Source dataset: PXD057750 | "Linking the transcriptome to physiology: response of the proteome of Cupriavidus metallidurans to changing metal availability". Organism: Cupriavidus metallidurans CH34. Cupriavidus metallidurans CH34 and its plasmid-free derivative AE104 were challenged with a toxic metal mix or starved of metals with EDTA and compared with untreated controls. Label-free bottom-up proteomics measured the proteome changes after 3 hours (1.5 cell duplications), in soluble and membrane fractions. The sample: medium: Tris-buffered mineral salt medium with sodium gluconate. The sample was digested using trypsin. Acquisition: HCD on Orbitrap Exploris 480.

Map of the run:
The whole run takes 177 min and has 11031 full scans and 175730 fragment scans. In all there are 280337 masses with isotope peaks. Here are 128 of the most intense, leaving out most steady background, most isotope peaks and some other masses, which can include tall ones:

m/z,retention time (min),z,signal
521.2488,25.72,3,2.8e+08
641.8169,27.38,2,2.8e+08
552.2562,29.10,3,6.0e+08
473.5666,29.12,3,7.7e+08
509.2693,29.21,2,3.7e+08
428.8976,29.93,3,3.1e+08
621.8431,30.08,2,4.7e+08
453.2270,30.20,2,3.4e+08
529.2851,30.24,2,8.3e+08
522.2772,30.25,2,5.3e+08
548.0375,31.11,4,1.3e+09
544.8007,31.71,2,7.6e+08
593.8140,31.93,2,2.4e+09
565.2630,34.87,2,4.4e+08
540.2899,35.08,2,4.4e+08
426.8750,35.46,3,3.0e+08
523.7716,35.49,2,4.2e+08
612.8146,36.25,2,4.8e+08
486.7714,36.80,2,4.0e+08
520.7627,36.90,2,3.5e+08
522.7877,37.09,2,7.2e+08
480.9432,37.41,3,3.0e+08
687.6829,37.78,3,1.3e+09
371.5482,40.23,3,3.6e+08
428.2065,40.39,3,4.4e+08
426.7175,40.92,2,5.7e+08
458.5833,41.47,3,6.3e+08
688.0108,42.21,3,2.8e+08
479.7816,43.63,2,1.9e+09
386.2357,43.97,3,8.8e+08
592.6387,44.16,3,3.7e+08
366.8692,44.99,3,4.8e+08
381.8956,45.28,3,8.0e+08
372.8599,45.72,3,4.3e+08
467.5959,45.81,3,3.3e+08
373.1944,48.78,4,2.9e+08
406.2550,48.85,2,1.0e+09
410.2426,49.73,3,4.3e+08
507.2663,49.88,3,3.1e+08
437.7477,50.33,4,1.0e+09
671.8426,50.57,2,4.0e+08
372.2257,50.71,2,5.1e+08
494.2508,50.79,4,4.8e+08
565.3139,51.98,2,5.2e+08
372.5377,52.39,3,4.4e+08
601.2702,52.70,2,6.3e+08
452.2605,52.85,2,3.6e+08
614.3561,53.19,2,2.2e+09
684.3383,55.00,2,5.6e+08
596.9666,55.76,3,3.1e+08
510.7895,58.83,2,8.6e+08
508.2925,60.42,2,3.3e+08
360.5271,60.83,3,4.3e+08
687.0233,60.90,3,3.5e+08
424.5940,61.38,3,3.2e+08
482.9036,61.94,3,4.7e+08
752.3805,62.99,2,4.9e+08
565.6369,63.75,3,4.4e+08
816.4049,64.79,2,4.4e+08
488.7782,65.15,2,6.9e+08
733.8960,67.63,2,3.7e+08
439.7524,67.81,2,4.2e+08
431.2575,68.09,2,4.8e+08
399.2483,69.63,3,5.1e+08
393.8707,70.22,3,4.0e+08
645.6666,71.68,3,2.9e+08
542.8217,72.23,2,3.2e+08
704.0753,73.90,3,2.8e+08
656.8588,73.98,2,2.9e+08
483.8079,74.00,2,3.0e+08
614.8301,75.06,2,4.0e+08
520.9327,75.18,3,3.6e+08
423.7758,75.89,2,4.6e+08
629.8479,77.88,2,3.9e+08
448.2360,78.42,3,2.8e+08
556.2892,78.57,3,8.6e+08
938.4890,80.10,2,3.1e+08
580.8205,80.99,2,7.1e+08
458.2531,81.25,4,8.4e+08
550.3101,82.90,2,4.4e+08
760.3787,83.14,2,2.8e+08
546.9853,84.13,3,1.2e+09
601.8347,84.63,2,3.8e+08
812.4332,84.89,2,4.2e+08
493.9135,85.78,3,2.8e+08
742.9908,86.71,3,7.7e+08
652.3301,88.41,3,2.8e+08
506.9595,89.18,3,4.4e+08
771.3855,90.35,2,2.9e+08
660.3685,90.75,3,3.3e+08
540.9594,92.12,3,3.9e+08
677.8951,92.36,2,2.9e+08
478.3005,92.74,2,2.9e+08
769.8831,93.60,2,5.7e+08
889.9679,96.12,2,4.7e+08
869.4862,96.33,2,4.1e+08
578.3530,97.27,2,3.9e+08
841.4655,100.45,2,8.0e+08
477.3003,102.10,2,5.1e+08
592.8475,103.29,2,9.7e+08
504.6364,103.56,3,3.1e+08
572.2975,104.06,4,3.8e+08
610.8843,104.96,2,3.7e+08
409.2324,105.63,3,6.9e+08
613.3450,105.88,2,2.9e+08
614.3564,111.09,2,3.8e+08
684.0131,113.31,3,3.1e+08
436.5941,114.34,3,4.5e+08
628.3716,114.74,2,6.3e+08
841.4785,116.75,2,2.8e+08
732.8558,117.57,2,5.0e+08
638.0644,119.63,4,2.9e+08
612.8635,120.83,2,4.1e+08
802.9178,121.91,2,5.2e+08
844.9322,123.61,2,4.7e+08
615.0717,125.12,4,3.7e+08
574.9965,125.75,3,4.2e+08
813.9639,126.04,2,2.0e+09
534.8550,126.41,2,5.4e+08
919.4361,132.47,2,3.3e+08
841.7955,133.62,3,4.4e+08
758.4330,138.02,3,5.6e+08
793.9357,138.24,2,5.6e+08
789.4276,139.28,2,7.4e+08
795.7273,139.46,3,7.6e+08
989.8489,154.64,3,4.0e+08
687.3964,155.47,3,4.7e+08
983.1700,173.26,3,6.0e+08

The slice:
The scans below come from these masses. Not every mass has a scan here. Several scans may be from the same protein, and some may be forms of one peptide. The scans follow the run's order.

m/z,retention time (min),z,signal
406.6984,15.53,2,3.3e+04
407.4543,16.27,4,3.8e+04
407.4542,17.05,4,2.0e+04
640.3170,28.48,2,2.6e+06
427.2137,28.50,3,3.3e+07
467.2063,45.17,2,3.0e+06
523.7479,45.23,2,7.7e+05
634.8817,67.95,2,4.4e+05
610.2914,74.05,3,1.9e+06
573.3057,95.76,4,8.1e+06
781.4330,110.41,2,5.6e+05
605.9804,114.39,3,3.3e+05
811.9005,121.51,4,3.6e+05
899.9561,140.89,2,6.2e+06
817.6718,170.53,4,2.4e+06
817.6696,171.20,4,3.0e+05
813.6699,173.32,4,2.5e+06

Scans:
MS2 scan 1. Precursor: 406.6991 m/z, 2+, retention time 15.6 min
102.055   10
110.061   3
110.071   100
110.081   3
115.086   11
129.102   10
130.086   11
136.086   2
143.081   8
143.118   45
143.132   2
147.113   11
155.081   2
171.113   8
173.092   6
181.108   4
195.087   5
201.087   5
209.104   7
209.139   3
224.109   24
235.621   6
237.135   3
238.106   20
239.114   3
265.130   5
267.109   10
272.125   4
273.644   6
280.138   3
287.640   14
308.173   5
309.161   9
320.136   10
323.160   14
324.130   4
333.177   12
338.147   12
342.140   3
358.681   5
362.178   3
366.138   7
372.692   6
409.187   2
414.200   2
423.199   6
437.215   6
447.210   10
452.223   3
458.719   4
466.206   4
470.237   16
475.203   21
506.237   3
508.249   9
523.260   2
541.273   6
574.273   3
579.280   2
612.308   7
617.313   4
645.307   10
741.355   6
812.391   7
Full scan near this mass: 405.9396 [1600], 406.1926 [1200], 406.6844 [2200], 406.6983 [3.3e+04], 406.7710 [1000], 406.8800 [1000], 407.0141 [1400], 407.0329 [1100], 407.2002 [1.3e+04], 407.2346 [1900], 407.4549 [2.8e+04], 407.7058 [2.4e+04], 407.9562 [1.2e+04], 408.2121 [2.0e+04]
Best match: AEAAHGEK (very high)
Peaks accounted for: Imm-E = 102.055, Imm-H = 110.071, y1-H2O = 129.102, y1-NH3 = 130.086, y1 = 147.113, a2 = 173.092, b2 = 201.087, y4 2+ = 235.621, b3 = 272.125, internal AAH = 280.138, internal HGE = 324.130, y3 = 333.177, y7-H2O 2+ = 362.178, y4-H2O = 452.223, y4 = 470.237, y5-H2O = 523.260, y5 = 541.273, y6 = 612.308, y7 = 741.355, precursor = 812.391

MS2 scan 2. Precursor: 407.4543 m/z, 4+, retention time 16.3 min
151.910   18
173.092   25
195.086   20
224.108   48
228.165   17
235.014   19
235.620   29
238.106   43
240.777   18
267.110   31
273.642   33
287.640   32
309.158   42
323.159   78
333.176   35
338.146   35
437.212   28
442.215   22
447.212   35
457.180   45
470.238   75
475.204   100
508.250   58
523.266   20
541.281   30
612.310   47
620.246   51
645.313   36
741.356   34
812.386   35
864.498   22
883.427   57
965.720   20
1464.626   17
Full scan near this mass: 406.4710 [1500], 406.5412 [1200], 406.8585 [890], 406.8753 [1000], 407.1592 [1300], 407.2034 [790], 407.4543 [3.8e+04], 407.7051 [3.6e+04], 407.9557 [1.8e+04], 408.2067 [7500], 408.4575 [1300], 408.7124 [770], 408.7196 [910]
Against scan 1, the neutral mass is about 814.40 Da heavier. Shared peaks include that scan's y3, y4, y4 2+, y5, y6 and y7.
Best match: AVHEAHVAAEAAHGEK (very high)
Peaks accounted for: internal HG = 195.086, y4 2+ = 235.620, internal HE = 267.110, b6 2+ = 323.159, y3 = 333.176, internal HEA = 338.146, b4 = 437.212, y9 2+ = 442.215, y4 = 470.238, internal HEAH = 475.204, b5 = 508.250, y5-H2O = 523.266, y5 = 541.281, y6 = 612.310, b6 = 645.313, y7 = 741.356, y8 = 812.386, y9 = 883.427

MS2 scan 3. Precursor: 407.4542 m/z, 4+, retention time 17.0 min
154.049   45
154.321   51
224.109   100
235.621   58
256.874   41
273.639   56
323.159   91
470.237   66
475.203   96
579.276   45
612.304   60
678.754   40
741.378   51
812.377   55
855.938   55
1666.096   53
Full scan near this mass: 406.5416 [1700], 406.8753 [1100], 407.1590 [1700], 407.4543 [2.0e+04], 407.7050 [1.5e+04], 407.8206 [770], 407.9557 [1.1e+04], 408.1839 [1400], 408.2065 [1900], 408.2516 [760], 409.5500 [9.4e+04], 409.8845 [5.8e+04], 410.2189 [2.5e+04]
The same precursor as scan 2. The peaks in common include that scan's b6 2+, y4, y4 2+, y6 and y8.
Best match: AVHEAHVAAEAAHGEK (high)
Peaks accounted for: y4 2+ = 235.621, b6 2+ = 323.159, y4 = 470.237, internal HEAH = 475.203, y6 = 612.304, y8 = 812.377

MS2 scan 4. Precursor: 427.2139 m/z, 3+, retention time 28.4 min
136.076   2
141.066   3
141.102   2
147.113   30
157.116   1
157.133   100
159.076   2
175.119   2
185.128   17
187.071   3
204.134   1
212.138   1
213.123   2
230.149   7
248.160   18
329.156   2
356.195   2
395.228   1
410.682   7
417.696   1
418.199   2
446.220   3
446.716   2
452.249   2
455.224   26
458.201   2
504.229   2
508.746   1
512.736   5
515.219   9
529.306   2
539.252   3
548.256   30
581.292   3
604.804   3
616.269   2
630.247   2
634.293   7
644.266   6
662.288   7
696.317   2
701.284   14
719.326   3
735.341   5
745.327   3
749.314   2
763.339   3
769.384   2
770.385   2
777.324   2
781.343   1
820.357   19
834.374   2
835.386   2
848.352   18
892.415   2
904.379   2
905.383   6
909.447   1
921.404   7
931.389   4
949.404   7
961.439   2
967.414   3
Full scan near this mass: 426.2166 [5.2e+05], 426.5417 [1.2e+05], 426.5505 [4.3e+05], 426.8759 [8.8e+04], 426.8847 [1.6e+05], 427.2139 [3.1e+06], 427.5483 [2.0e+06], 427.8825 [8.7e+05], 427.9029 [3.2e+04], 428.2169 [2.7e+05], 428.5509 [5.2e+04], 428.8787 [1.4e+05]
Best match: AIAN(+0.98)GRDEGFTK (very high)
Peaks accounted for: y1 = 147.113, a2 = 157.133, internal AN(+0.98)-CO = 159.076, b2 = 185.128, internal AN(+0.98) = 187.071, y2-H2O = 230.149, y2 = 248.160, internal N(+0.98)GR = 329.156, y3 = 395.228, y7-NH3 2+ = 418.199, y8-H2O 2+ = 446.220, y4 = 452.249, y8 2+ = 455.224, internal GRDE = 458.201, y9-NH3 2+ = 504.229, y9 2+ = 512.736, y10-H2O 2+ = 539.252, y10 2+ = 548.256, y5 = 581.292, y6 = 696.317, y7-NH3 = 835.386, y8-NH3 = 892.415, y8 = 909.447

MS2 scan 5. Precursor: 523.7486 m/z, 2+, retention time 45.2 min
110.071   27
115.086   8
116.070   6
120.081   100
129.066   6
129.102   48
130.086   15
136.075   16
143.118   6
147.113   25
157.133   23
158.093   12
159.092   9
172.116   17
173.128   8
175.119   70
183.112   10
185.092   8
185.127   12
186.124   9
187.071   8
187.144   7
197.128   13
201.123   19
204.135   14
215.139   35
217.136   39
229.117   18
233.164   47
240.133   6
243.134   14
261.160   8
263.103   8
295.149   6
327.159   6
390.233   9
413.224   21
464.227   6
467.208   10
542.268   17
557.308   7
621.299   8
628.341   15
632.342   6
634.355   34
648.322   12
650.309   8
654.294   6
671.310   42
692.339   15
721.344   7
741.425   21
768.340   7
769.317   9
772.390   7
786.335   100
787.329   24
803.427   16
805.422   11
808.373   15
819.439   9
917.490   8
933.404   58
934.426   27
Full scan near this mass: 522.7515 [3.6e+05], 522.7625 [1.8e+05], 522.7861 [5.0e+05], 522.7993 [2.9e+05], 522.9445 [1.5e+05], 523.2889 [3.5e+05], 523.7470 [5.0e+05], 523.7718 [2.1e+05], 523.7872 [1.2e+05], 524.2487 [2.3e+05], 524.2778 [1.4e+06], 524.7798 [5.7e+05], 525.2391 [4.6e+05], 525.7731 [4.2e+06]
Best match: IFDEETHR (very high)
Peaks accounted for: Imm-H = 110.071, Imm-F = 120.081, y1-NH3 = 158.093, y1 = 175.119, a2 = 233.164, b2 = 261.160, internal FD = 263.103, y2-NH3 = 295.149, y3 = 413.224, y7 2+ = 467.208, y4 = 542.268, y5 = 671.310, y6-NH3 = 769.317, y6 = 786.335, y7 = 933.404

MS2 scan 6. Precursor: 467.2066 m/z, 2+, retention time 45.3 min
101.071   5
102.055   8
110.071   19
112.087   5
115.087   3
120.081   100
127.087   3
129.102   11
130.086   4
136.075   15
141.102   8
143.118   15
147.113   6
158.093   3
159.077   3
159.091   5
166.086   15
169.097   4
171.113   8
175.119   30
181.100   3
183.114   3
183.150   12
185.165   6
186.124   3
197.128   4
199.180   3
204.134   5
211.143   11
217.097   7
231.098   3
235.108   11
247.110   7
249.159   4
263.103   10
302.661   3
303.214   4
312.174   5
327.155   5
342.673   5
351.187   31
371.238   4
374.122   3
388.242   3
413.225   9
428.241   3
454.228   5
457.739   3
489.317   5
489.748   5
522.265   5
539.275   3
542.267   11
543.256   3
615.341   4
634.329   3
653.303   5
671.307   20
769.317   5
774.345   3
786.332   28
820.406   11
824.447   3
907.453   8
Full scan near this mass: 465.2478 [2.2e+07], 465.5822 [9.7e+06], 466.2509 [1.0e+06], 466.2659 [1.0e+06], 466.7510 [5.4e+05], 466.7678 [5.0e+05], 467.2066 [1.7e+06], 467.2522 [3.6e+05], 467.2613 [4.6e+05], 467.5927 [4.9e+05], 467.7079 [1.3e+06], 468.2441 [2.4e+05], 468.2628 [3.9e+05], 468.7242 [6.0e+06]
Relative to scan 5, the neutral mass is about 113.08 Da lighter. Shared peaks include that scan's y1, y3, y4, y5 and y6.
Best match: FDEETHR (very high)
Peaks accounted for: Imm-E = 102.055, Imm-H = 110.071, Imm-R-NH3 = 112.087, Imm-F = 120.081, y1-NH3 = 158.093, y1 = 175.119, internal ET = 231.098, a2 = 235.108, b2 = 263.103, y2 = 312.174, y5-H2O 2+ = 327.155, y3 = 413.225, y4 = 542.267, y5-H2O = 653.303, y5 = 671.307, y6-NH3 = 769.317, y6 = 786.332

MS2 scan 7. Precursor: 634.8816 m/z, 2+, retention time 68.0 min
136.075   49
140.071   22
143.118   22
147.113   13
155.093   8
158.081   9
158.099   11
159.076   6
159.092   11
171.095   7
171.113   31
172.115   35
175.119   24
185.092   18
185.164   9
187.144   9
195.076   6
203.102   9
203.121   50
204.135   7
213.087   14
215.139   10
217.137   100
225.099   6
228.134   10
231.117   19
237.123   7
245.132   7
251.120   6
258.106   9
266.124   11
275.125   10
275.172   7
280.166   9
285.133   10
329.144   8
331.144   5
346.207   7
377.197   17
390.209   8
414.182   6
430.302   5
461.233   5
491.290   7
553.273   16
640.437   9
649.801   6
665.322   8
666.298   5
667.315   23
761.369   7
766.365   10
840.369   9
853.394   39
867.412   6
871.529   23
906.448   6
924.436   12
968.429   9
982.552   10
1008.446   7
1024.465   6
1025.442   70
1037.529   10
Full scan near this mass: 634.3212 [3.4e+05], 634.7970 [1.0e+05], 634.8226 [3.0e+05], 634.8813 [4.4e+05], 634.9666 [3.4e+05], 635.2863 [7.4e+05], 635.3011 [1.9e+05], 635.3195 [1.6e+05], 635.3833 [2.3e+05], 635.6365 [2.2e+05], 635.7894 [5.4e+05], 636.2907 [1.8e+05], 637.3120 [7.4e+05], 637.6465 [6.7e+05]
Best match: VAVQSGSPIVALK (high)
Peaks accounted for: a2 = 143.118, y1 = 147.113, b2 = 171.113, y4 = 430.302, y10-H2O 2+ = 491.290, y6 = 640.437, y9 = 871.529, y10-NH3 = 982.552
Apparently also in the isolation window: MVIGTTGFDAAGK (2+, m/z 634.32): y2 = 204.135, b2 = 231.117, y3 = 275.172, y4 = 346.207, y5 = 461.233, y7 = 665.322, y10 = 924.436, y11 = 1037.529

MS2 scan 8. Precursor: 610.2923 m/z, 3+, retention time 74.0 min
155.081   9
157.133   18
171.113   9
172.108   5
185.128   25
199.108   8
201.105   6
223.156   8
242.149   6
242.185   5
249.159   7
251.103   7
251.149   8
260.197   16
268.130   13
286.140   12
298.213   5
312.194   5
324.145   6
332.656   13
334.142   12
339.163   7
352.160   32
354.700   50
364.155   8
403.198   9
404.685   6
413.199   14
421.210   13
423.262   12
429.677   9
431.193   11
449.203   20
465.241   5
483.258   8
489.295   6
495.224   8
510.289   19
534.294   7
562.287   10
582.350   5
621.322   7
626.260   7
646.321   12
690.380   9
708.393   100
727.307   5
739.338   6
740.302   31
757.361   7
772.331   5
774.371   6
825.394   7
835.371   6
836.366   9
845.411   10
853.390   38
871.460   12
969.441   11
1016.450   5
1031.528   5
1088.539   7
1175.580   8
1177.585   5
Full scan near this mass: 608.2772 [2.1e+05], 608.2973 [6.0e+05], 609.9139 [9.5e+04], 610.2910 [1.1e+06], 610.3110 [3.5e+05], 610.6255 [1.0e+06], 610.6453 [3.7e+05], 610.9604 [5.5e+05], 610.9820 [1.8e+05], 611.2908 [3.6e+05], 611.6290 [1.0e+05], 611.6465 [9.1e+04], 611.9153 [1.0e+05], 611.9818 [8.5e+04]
Best match: no confident match

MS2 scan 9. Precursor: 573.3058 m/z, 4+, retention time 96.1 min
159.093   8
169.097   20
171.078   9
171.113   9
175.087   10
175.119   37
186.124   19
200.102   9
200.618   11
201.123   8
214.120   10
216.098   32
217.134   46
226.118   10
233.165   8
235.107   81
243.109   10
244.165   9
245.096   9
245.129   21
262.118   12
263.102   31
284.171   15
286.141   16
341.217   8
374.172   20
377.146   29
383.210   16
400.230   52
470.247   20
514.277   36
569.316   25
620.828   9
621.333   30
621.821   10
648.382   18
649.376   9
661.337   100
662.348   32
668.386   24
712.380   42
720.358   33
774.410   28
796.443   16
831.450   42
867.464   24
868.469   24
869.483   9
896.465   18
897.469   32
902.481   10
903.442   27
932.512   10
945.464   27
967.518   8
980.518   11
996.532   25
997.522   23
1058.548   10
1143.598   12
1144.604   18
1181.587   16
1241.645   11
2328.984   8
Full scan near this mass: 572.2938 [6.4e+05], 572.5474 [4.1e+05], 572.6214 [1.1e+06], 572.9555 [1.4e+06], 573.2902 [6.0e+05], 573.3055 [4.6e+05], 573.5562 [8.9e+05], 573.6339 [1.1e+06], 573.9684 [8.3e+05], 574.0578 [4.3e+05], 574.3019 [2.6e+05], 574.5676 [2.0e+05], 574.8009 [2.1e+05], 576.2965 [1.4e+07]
Best match: TNVPHIYAIGDIVGQPM(+15.99)LAHK (high)
Peaks accounted for: b2 = 216.098, y2 = 284.171, y6-CH4SO = 648.382, y6 = 712.380, a8 = 868.469, b8 = 896.465, y8 = 897.469, b17-NH3 2+ = 903.442, y9 = 996.532, b11 = 1181.587

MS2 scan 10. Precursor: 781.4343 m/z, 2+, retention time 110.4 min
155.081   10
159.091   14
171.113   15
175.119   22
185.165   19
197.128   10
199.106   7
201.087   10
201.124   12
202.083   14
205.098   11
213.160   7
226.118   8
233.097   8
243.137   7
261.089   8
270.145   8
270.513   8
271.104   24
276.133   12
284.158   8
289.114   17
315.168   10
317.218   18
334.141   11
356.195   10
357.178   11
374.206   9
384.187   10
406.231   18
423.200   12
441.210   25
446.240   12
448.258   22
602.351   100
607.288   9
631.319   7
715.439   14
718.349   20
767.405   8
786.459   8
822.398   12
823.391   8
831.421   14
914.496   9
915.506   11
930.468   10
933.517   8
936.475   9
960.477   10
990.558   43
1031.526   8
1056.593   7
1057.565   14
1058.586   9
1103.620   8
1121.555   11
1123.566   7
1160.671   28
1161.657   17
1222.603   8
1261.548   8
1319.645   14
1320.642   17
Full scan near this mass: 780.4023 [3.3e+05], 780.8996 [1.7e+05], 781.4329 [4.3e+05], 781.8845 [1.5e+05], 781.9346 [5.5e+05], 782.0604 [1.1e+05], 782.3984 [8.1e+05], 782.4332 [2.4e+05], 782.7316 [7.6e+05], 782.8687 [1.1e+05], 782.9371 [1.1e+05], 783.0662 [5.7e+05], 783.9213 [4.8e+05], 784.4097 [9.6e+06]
Best match: SGGSLGIGFAIPVSTAK (very high)
Peaks accounted for: y2-NH3 = 201.124, b3 = 202.083, b4-H2O = 271.104, internal GFA = 276.133, internal PVS = 284.158, b4 = 289.114, internal GGSL = 315.168, b5-H2O = 384.187, y4 = 406.231, b6-H2O = 441.210, y6 = 602.351, y7 = 715.439, y8 = 786.459, y10 = 990.558, b12 = 1057.565, y12 = 1160.671
Apparently also in the isolation window: MNKGELVSAIAAEAELSNAAAER (3+, m/z 782.40): y1 = 175.119, y6 = 631.319, y7 = 718.349, b9 = 930.468, y9 = 960.477

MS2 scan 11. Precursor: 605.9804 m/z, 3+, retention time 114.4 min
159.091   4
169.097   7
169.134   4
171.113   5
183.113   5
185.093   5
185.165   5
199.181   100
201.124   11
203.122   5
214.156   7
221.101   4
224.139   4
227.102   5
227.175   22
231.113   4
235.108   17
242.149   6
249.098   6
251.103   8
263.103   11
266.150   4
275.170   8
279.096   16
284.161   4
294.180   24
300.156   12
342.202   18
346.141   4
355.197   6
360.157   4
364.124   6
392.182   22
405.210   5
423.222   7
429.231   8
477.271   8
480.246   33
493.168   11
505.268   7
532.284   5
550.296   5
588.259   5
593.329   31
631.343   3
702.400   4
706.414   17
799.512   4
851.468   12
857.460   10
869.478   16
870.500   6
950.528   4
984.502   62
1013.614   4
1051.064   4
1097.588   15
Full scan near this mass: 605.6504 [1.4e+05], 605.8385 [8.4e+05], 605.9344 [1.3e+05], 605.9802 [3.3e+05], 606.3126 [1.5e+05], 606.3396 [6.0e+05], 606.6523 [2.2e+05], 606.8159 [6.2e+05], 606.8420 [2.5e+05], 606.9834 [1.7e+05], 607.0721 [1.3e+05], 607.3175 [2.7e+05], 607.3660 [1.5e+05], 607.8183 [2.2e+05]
Best match: QIPSVAFTDPEVAWAGK (high)
Peaks accounted for: Imm-W = 159.091, a2 = 214.156, b2-H2O = 224.139, b2 = 242.149, y3 = 275.170, y8 2+ = 429.231, y5 = 532.284, y8 = 857.460
Apparently also in the isolation window: IIDYIIGEFK (2+, m/z 605.84): b2 = 227.175, y2 = 294.180, b3 = 342.202, y3 = 423.222, y4 = 480.246, b4 = 505.268, y5 = 593.329, y6 = 706.414, y7 = 869.478, y8 = 984.502, y9 = 1097.588

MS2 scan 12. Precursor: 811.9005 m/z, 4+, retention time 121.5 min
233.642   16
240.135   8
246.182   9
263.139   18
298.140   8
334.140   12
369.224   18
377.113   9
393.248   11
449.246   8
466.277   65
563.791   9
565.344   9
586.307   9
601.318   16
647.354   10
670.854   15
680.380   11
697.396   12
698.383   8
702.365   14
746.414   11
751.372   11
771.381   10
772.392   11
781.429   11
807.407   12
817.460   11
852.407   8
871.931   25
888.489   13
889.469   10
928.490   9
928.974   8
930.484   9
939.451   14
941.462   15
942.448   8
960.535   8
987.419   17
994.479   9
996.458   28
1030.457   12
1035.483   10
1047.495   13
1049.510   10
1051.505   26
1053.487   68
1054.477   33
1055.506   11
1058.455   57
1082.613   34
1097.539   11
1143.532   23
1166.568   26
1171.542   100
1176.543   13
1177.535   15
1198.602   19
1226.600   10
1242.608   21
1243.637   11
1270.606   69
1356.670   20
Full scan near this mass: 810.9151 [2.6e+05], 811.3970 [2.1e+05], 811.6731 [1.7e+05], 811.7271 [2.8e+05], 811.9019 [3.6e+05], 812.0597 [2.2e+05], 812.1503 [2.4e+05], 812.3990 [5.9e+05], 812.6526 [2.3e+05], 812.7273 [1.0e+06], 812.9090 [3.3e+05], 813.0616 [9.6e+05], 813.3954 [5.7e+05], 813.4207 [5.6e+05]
Best match: TIHPHPTLGESIGMAAEIYEGVC(+57.02)TDVPPPR (high)
Peaks accounted for: y4 2+ = 233.642, y3 = 369.224, internal C(+57.02)TD = 377.113, b4 = 449.246, y4 = 466.277, y5 = 565.344, b5 = 586.307, b13 2+ = 670.854, y6 = 680.380, y7 = 781.429, b16 2+ = 807.407, b17 2+ = 871.931, b18 2+ = 928.490, y8 = 941.462, y10 = 1097.539, y11 = 1226.600

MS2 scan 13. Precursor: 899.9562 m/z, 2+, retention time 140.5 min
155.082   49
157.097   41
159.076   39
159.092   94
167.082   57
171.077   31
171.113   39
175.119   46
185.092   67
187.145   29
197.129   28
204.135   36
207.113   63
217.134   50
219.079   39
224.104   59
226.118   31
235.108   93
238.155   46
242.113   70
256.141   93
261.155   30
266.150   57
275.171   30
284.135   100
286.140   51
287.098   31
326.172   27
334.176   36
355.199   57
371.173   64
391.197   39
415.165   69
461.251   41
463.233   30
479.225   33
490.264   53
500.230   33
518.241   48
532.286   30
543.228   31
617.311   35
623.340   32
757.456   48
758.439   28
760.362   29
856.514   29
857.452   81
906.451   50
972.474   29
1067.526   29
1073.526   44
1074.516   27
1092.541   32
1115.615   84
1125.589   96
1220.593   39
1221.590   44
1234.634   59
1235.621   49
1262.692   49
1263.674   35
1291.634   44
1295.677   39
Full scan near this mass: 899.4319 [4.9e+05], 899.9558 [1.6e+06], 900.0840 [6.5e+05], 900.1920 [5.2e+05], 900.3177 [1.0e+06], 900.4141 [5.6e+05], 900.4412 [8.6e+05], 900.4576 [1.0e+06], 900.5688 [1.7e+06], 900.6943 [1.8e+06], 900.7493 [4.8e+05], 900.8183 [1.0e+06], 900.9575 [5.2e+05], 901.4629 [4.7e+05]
Compared with scan 11, this peptide measures about 17.02 Da lighter. The peaks in common include that scan's y3, y5 and y8.
Best match: (-17.03)-QIPSVAFTDPEVAWAGK (very high)
Peaks accounted for: Imm-W = 159.092, a2 = 197.129, y2 = 204.135, b2-H2O = 207.113, y3 = 275.171, internal PEV = 326.172, internal PSVA = 355.199, b4-H2O = 391.197, y4 = 461.251, b5-H2O = 490.264, y5 = 532.286, y8 = 857.452, y9 = 972.474, y10 = 1073.526, y11 = 1220.593, y11 M+1 = 1221.590, y12 = 1291.634

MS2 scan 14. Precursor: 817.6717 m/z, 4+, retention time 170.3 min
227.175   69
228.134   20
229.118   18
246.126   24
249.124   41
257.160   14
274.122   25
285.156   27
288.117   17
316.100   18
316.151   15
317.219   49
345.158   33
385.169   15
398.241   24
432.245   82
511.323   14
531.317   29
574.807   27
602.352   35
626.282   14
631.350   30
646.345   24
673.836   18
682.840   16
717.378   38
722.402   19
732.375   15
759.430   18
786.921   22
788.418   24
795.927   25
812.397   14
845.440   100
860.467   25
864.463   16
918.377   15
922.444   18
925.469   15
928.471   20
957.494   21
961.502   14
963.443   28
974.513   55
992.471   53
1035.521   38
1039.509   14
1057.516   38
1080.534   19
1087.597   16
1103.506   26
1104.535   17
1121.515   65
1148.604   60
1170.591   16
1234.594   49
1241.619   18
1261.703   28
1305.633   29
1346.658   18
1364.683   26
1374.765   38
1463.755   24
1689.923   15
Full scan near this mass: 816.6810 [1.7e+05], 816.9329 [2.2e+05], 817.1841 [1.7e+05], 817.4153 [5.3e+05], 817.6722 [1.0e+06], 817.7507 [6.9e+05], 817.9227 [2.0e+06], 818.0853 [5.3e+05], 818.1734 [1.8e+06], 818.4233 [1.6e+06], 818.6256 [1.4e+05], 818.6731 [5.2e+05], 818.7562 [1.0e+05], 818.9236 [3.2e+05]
Best match: IIGGGIVGTHAGDLISEVC(+57.02)LAIEM(+15.99)GADAVDIGK (very high)
Peaks accounted for: b2 = 227.175, internal IGG = 228.134, internal DL = 229.118, internal C(+57.02)L-CO = 246.126, y5-H2O 2+ = 257.160, internal C(+57.02)L = 274.122, internal IGGG = 285.156, internal SEV = 316.151, y3 = 317.219, internal C(+57.02)LA = 345.158, b5 = 398.241, y4 = 432.245, b6 = 511.323, y5 = 531.317, b13 2+ = 574.807, y6 = 602.352, b14 2+ = 631.350, y7 = 717.378, b16-H2O 2+ = 722.402, b17-H2O 2+ = 786.921, y8 = 788.418, b17 2+ = 795.927, y9 = 845.440, b19 2+ = 925.469, y10-CH4SO = 928.471, y28 3+ = 957.494, y10 = 992.471, y11-CH4SO = 1057.516, y11-H2O = 1103.506, y11 = 1121.515, b13 = 1148.604, y12 = 1234.594, y24-H2O 2+ = 1241.619, b14 = 1261.703, y13 = 1305.633, b15 = 1374.765, b18 = 1689.923
Apparently also in the isolation window: TFLDAQTADLTDAINTLEDAIAK (3+, m/z 817.42): b2 = 249.124, y6 = 646.345, y7 = 759.430, y8 = 860.467, b9 = 963.443, y9 = 974.513, y10 = 1087.597

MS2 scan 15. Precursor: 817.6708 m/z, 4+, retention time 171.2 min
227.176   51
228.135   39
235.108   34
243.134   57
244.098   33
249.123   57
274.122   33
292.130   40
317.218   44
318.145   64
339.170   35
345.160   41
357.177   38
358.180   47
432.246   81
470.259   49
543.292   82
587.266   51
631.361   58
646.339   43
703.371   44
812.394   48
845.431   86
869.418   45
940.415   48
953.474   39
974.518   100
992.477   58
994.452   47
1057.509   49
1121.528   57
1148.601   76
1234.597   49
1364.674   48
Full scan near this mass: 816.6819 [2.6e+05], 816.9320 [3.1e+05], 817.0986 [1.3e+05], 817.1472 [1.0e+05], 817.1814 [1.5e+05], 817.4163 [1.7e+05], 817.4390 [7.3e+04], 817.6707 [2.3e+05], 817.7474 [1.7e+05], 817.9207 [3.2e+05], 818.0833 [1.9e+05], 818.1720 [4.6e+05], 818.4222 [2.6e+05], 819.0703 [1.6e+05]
Same precursor as scan 14. The peaks in common include scan 14's b13, b14 2+, y3, y4, y9, y10, y11 and y12.
Best match: IIGGGIVGTHAGDLISEVC(+57.02)LAIEM(+15.99)GADAVDIGK (high)
Peaks accounted for: b2 = 227.176, internal IGG = 228.135, y3 = 317.218, internal C(+57.02)LA = 345.160, internal AGDL = 357.177, y4 = 432.246, b14 2+ = 631.361, y9 = 845.431, y10 = 992.477, y11 = 1121.528, b13 = 1148.601, y12 = 1234.597

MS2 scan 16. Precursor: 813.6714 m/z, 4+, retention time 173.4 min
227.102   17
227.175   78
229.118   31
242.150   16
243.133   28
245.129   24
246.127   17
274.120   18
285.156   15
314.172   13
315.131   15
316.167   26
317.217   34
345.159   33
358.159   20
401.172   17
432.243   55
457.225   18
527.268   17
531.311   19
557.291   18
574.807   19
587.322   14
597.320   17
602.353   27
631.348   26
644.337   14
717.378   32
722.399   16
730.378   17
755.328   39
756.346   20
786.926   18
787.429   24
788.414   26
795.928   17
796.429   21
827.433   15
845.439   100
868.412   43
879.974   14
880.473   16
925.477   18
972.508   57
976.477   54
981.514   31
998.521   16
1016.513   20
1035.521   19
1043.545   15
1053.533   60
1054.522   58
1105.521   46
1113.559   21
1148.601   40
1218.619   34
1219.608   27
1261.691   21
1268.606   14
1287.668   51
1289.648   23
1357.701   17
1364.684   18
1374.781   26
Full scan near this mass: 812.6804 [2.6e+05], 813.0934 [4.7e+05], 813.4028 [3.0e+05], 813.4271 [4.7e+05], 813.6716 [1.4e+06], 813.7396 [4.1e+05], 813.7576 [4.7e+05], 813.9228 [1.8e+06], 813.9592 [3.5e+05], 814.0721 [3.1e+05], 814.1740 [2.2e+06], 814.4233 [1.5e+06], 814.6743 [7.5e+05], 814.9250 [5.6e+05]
Compared with scan 15, the neutral mass is about 16.00 Da lighter. Shared peaks include that scan's b2, b13, b14 2+, y3, y4 and y9. Shifted by that mass: scan 15's y10 to 976.477, y11 to 1105.521, y12 to 1218.619.
Best match: IIGGGIVGTHAGDLISEVC(+57.02)LAIEMGADAVDIGK (very high)
Peaks accounted for: b2 = 227.175, internal DL = 229.118, internal IE = 243.133, internal C(+57.02)L-CO = 246.127, internal C(+57.02)L = 274.120, internal IGGG = 285.156, internal AIE = 314.172, internal GADA = 315.131, y3 = 317.217, internal C(+57.02)LA = 345.159, y4 = 432.243, y5 = 531.311, b13 2+ = 574.807, y6 = 602.353, b14 2+ = 631.348, y7 = 717.378, b16-H2O 2+ = 722.399, b17-H2O 2+ = 786.926, b17-H2O 2+ M+1 = 787.429, y8 = 788.414, b17 2+ = 795.928, b17 2+ M+1 = 796.429, y9-H2O = 827.433, y9 = 845.439, b19 2+ = 925.477, y10 = 976.477, y20-H2O 2+ = 1043.545, y11 = 1105.521, b13 = 1148.601, y12 = 1218.619, b14 = 1261.691, y13 = 1289.648, b15 = 1374.781

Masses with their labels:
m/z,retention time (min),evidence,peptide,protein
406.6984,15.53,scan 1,AEAAHGEK,lpdA
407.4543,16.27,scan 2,AVHEAHVAAEAAHGEK,lpdA
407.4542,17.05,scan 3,AVHEAHVAAEAAHGEK,lpdA
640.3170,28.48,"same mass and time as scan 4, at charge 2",AIAN(+0.98)GRDEGFTK,lpdA
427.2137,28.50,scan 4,AIAN(+0.98)GRDEGFTK,lpdA
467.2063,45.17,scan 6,FDEETHR,lpdA
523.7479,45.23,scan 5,IFDEETHR,lpdA
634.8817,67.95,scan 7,VAVQSGSPIVALK,Trypsin-like serine protease (Contains C-terminal PDZ domain) (Q1LIC1)
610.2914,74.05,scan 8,unlabelled,-
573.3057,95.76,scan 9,TNVPHIYAIGDIVGQPM(+15.99)LAHK,lpdA
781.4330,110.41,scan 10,SGGSLGIGFAIPVSTAK,Trypsin-like serine protease (Contains C-terminal PDZ domain) (Q1LIC1)
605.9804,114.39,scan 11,QIPSVAFTDPEVAWAGK,lpdA
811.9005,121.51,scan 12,TIHPHPTLGESIGMAAEIYEGVC(+57.02)TDVPPPR,lpdA
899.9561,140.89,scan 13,(-17.03)-QIPSVAFTDPEVAWAGK,lpdA
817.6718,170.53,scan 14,IIGGGIVGTHAGDLISEVC(+57.02)LAIEM(+15.99)GADAVDIGK,lpdA
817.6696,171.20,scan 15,IIGGGIVGTHAGDLISEVC(+57.02)LAIEM(+15.99)GADAVDIGK,lpdA
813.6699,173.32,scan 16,IIGGGIVGTHAGDLISEVC(+57.02)LAIEMGADAVDIGK,lpdA

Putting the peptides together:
- Scans 1, 2, 3, 4, 5, 6, 9, 11, 12, 13, 14, 15 and 16: 9 peptides of Dihydrolipoyl dehydrogenase (lpdA, Q1LP41). These scans cover residues 423-459, 466-482, 507-518 and 520-590 of its 592 residues.
- Scans 7 and 10: 2 peptides of Trypsin-like serine protease (Contains C-terminal PDZ domain) (Rmet_3233, Q1LIC1). These scans cover residues 36-48 and 259-275 of its 398 residues.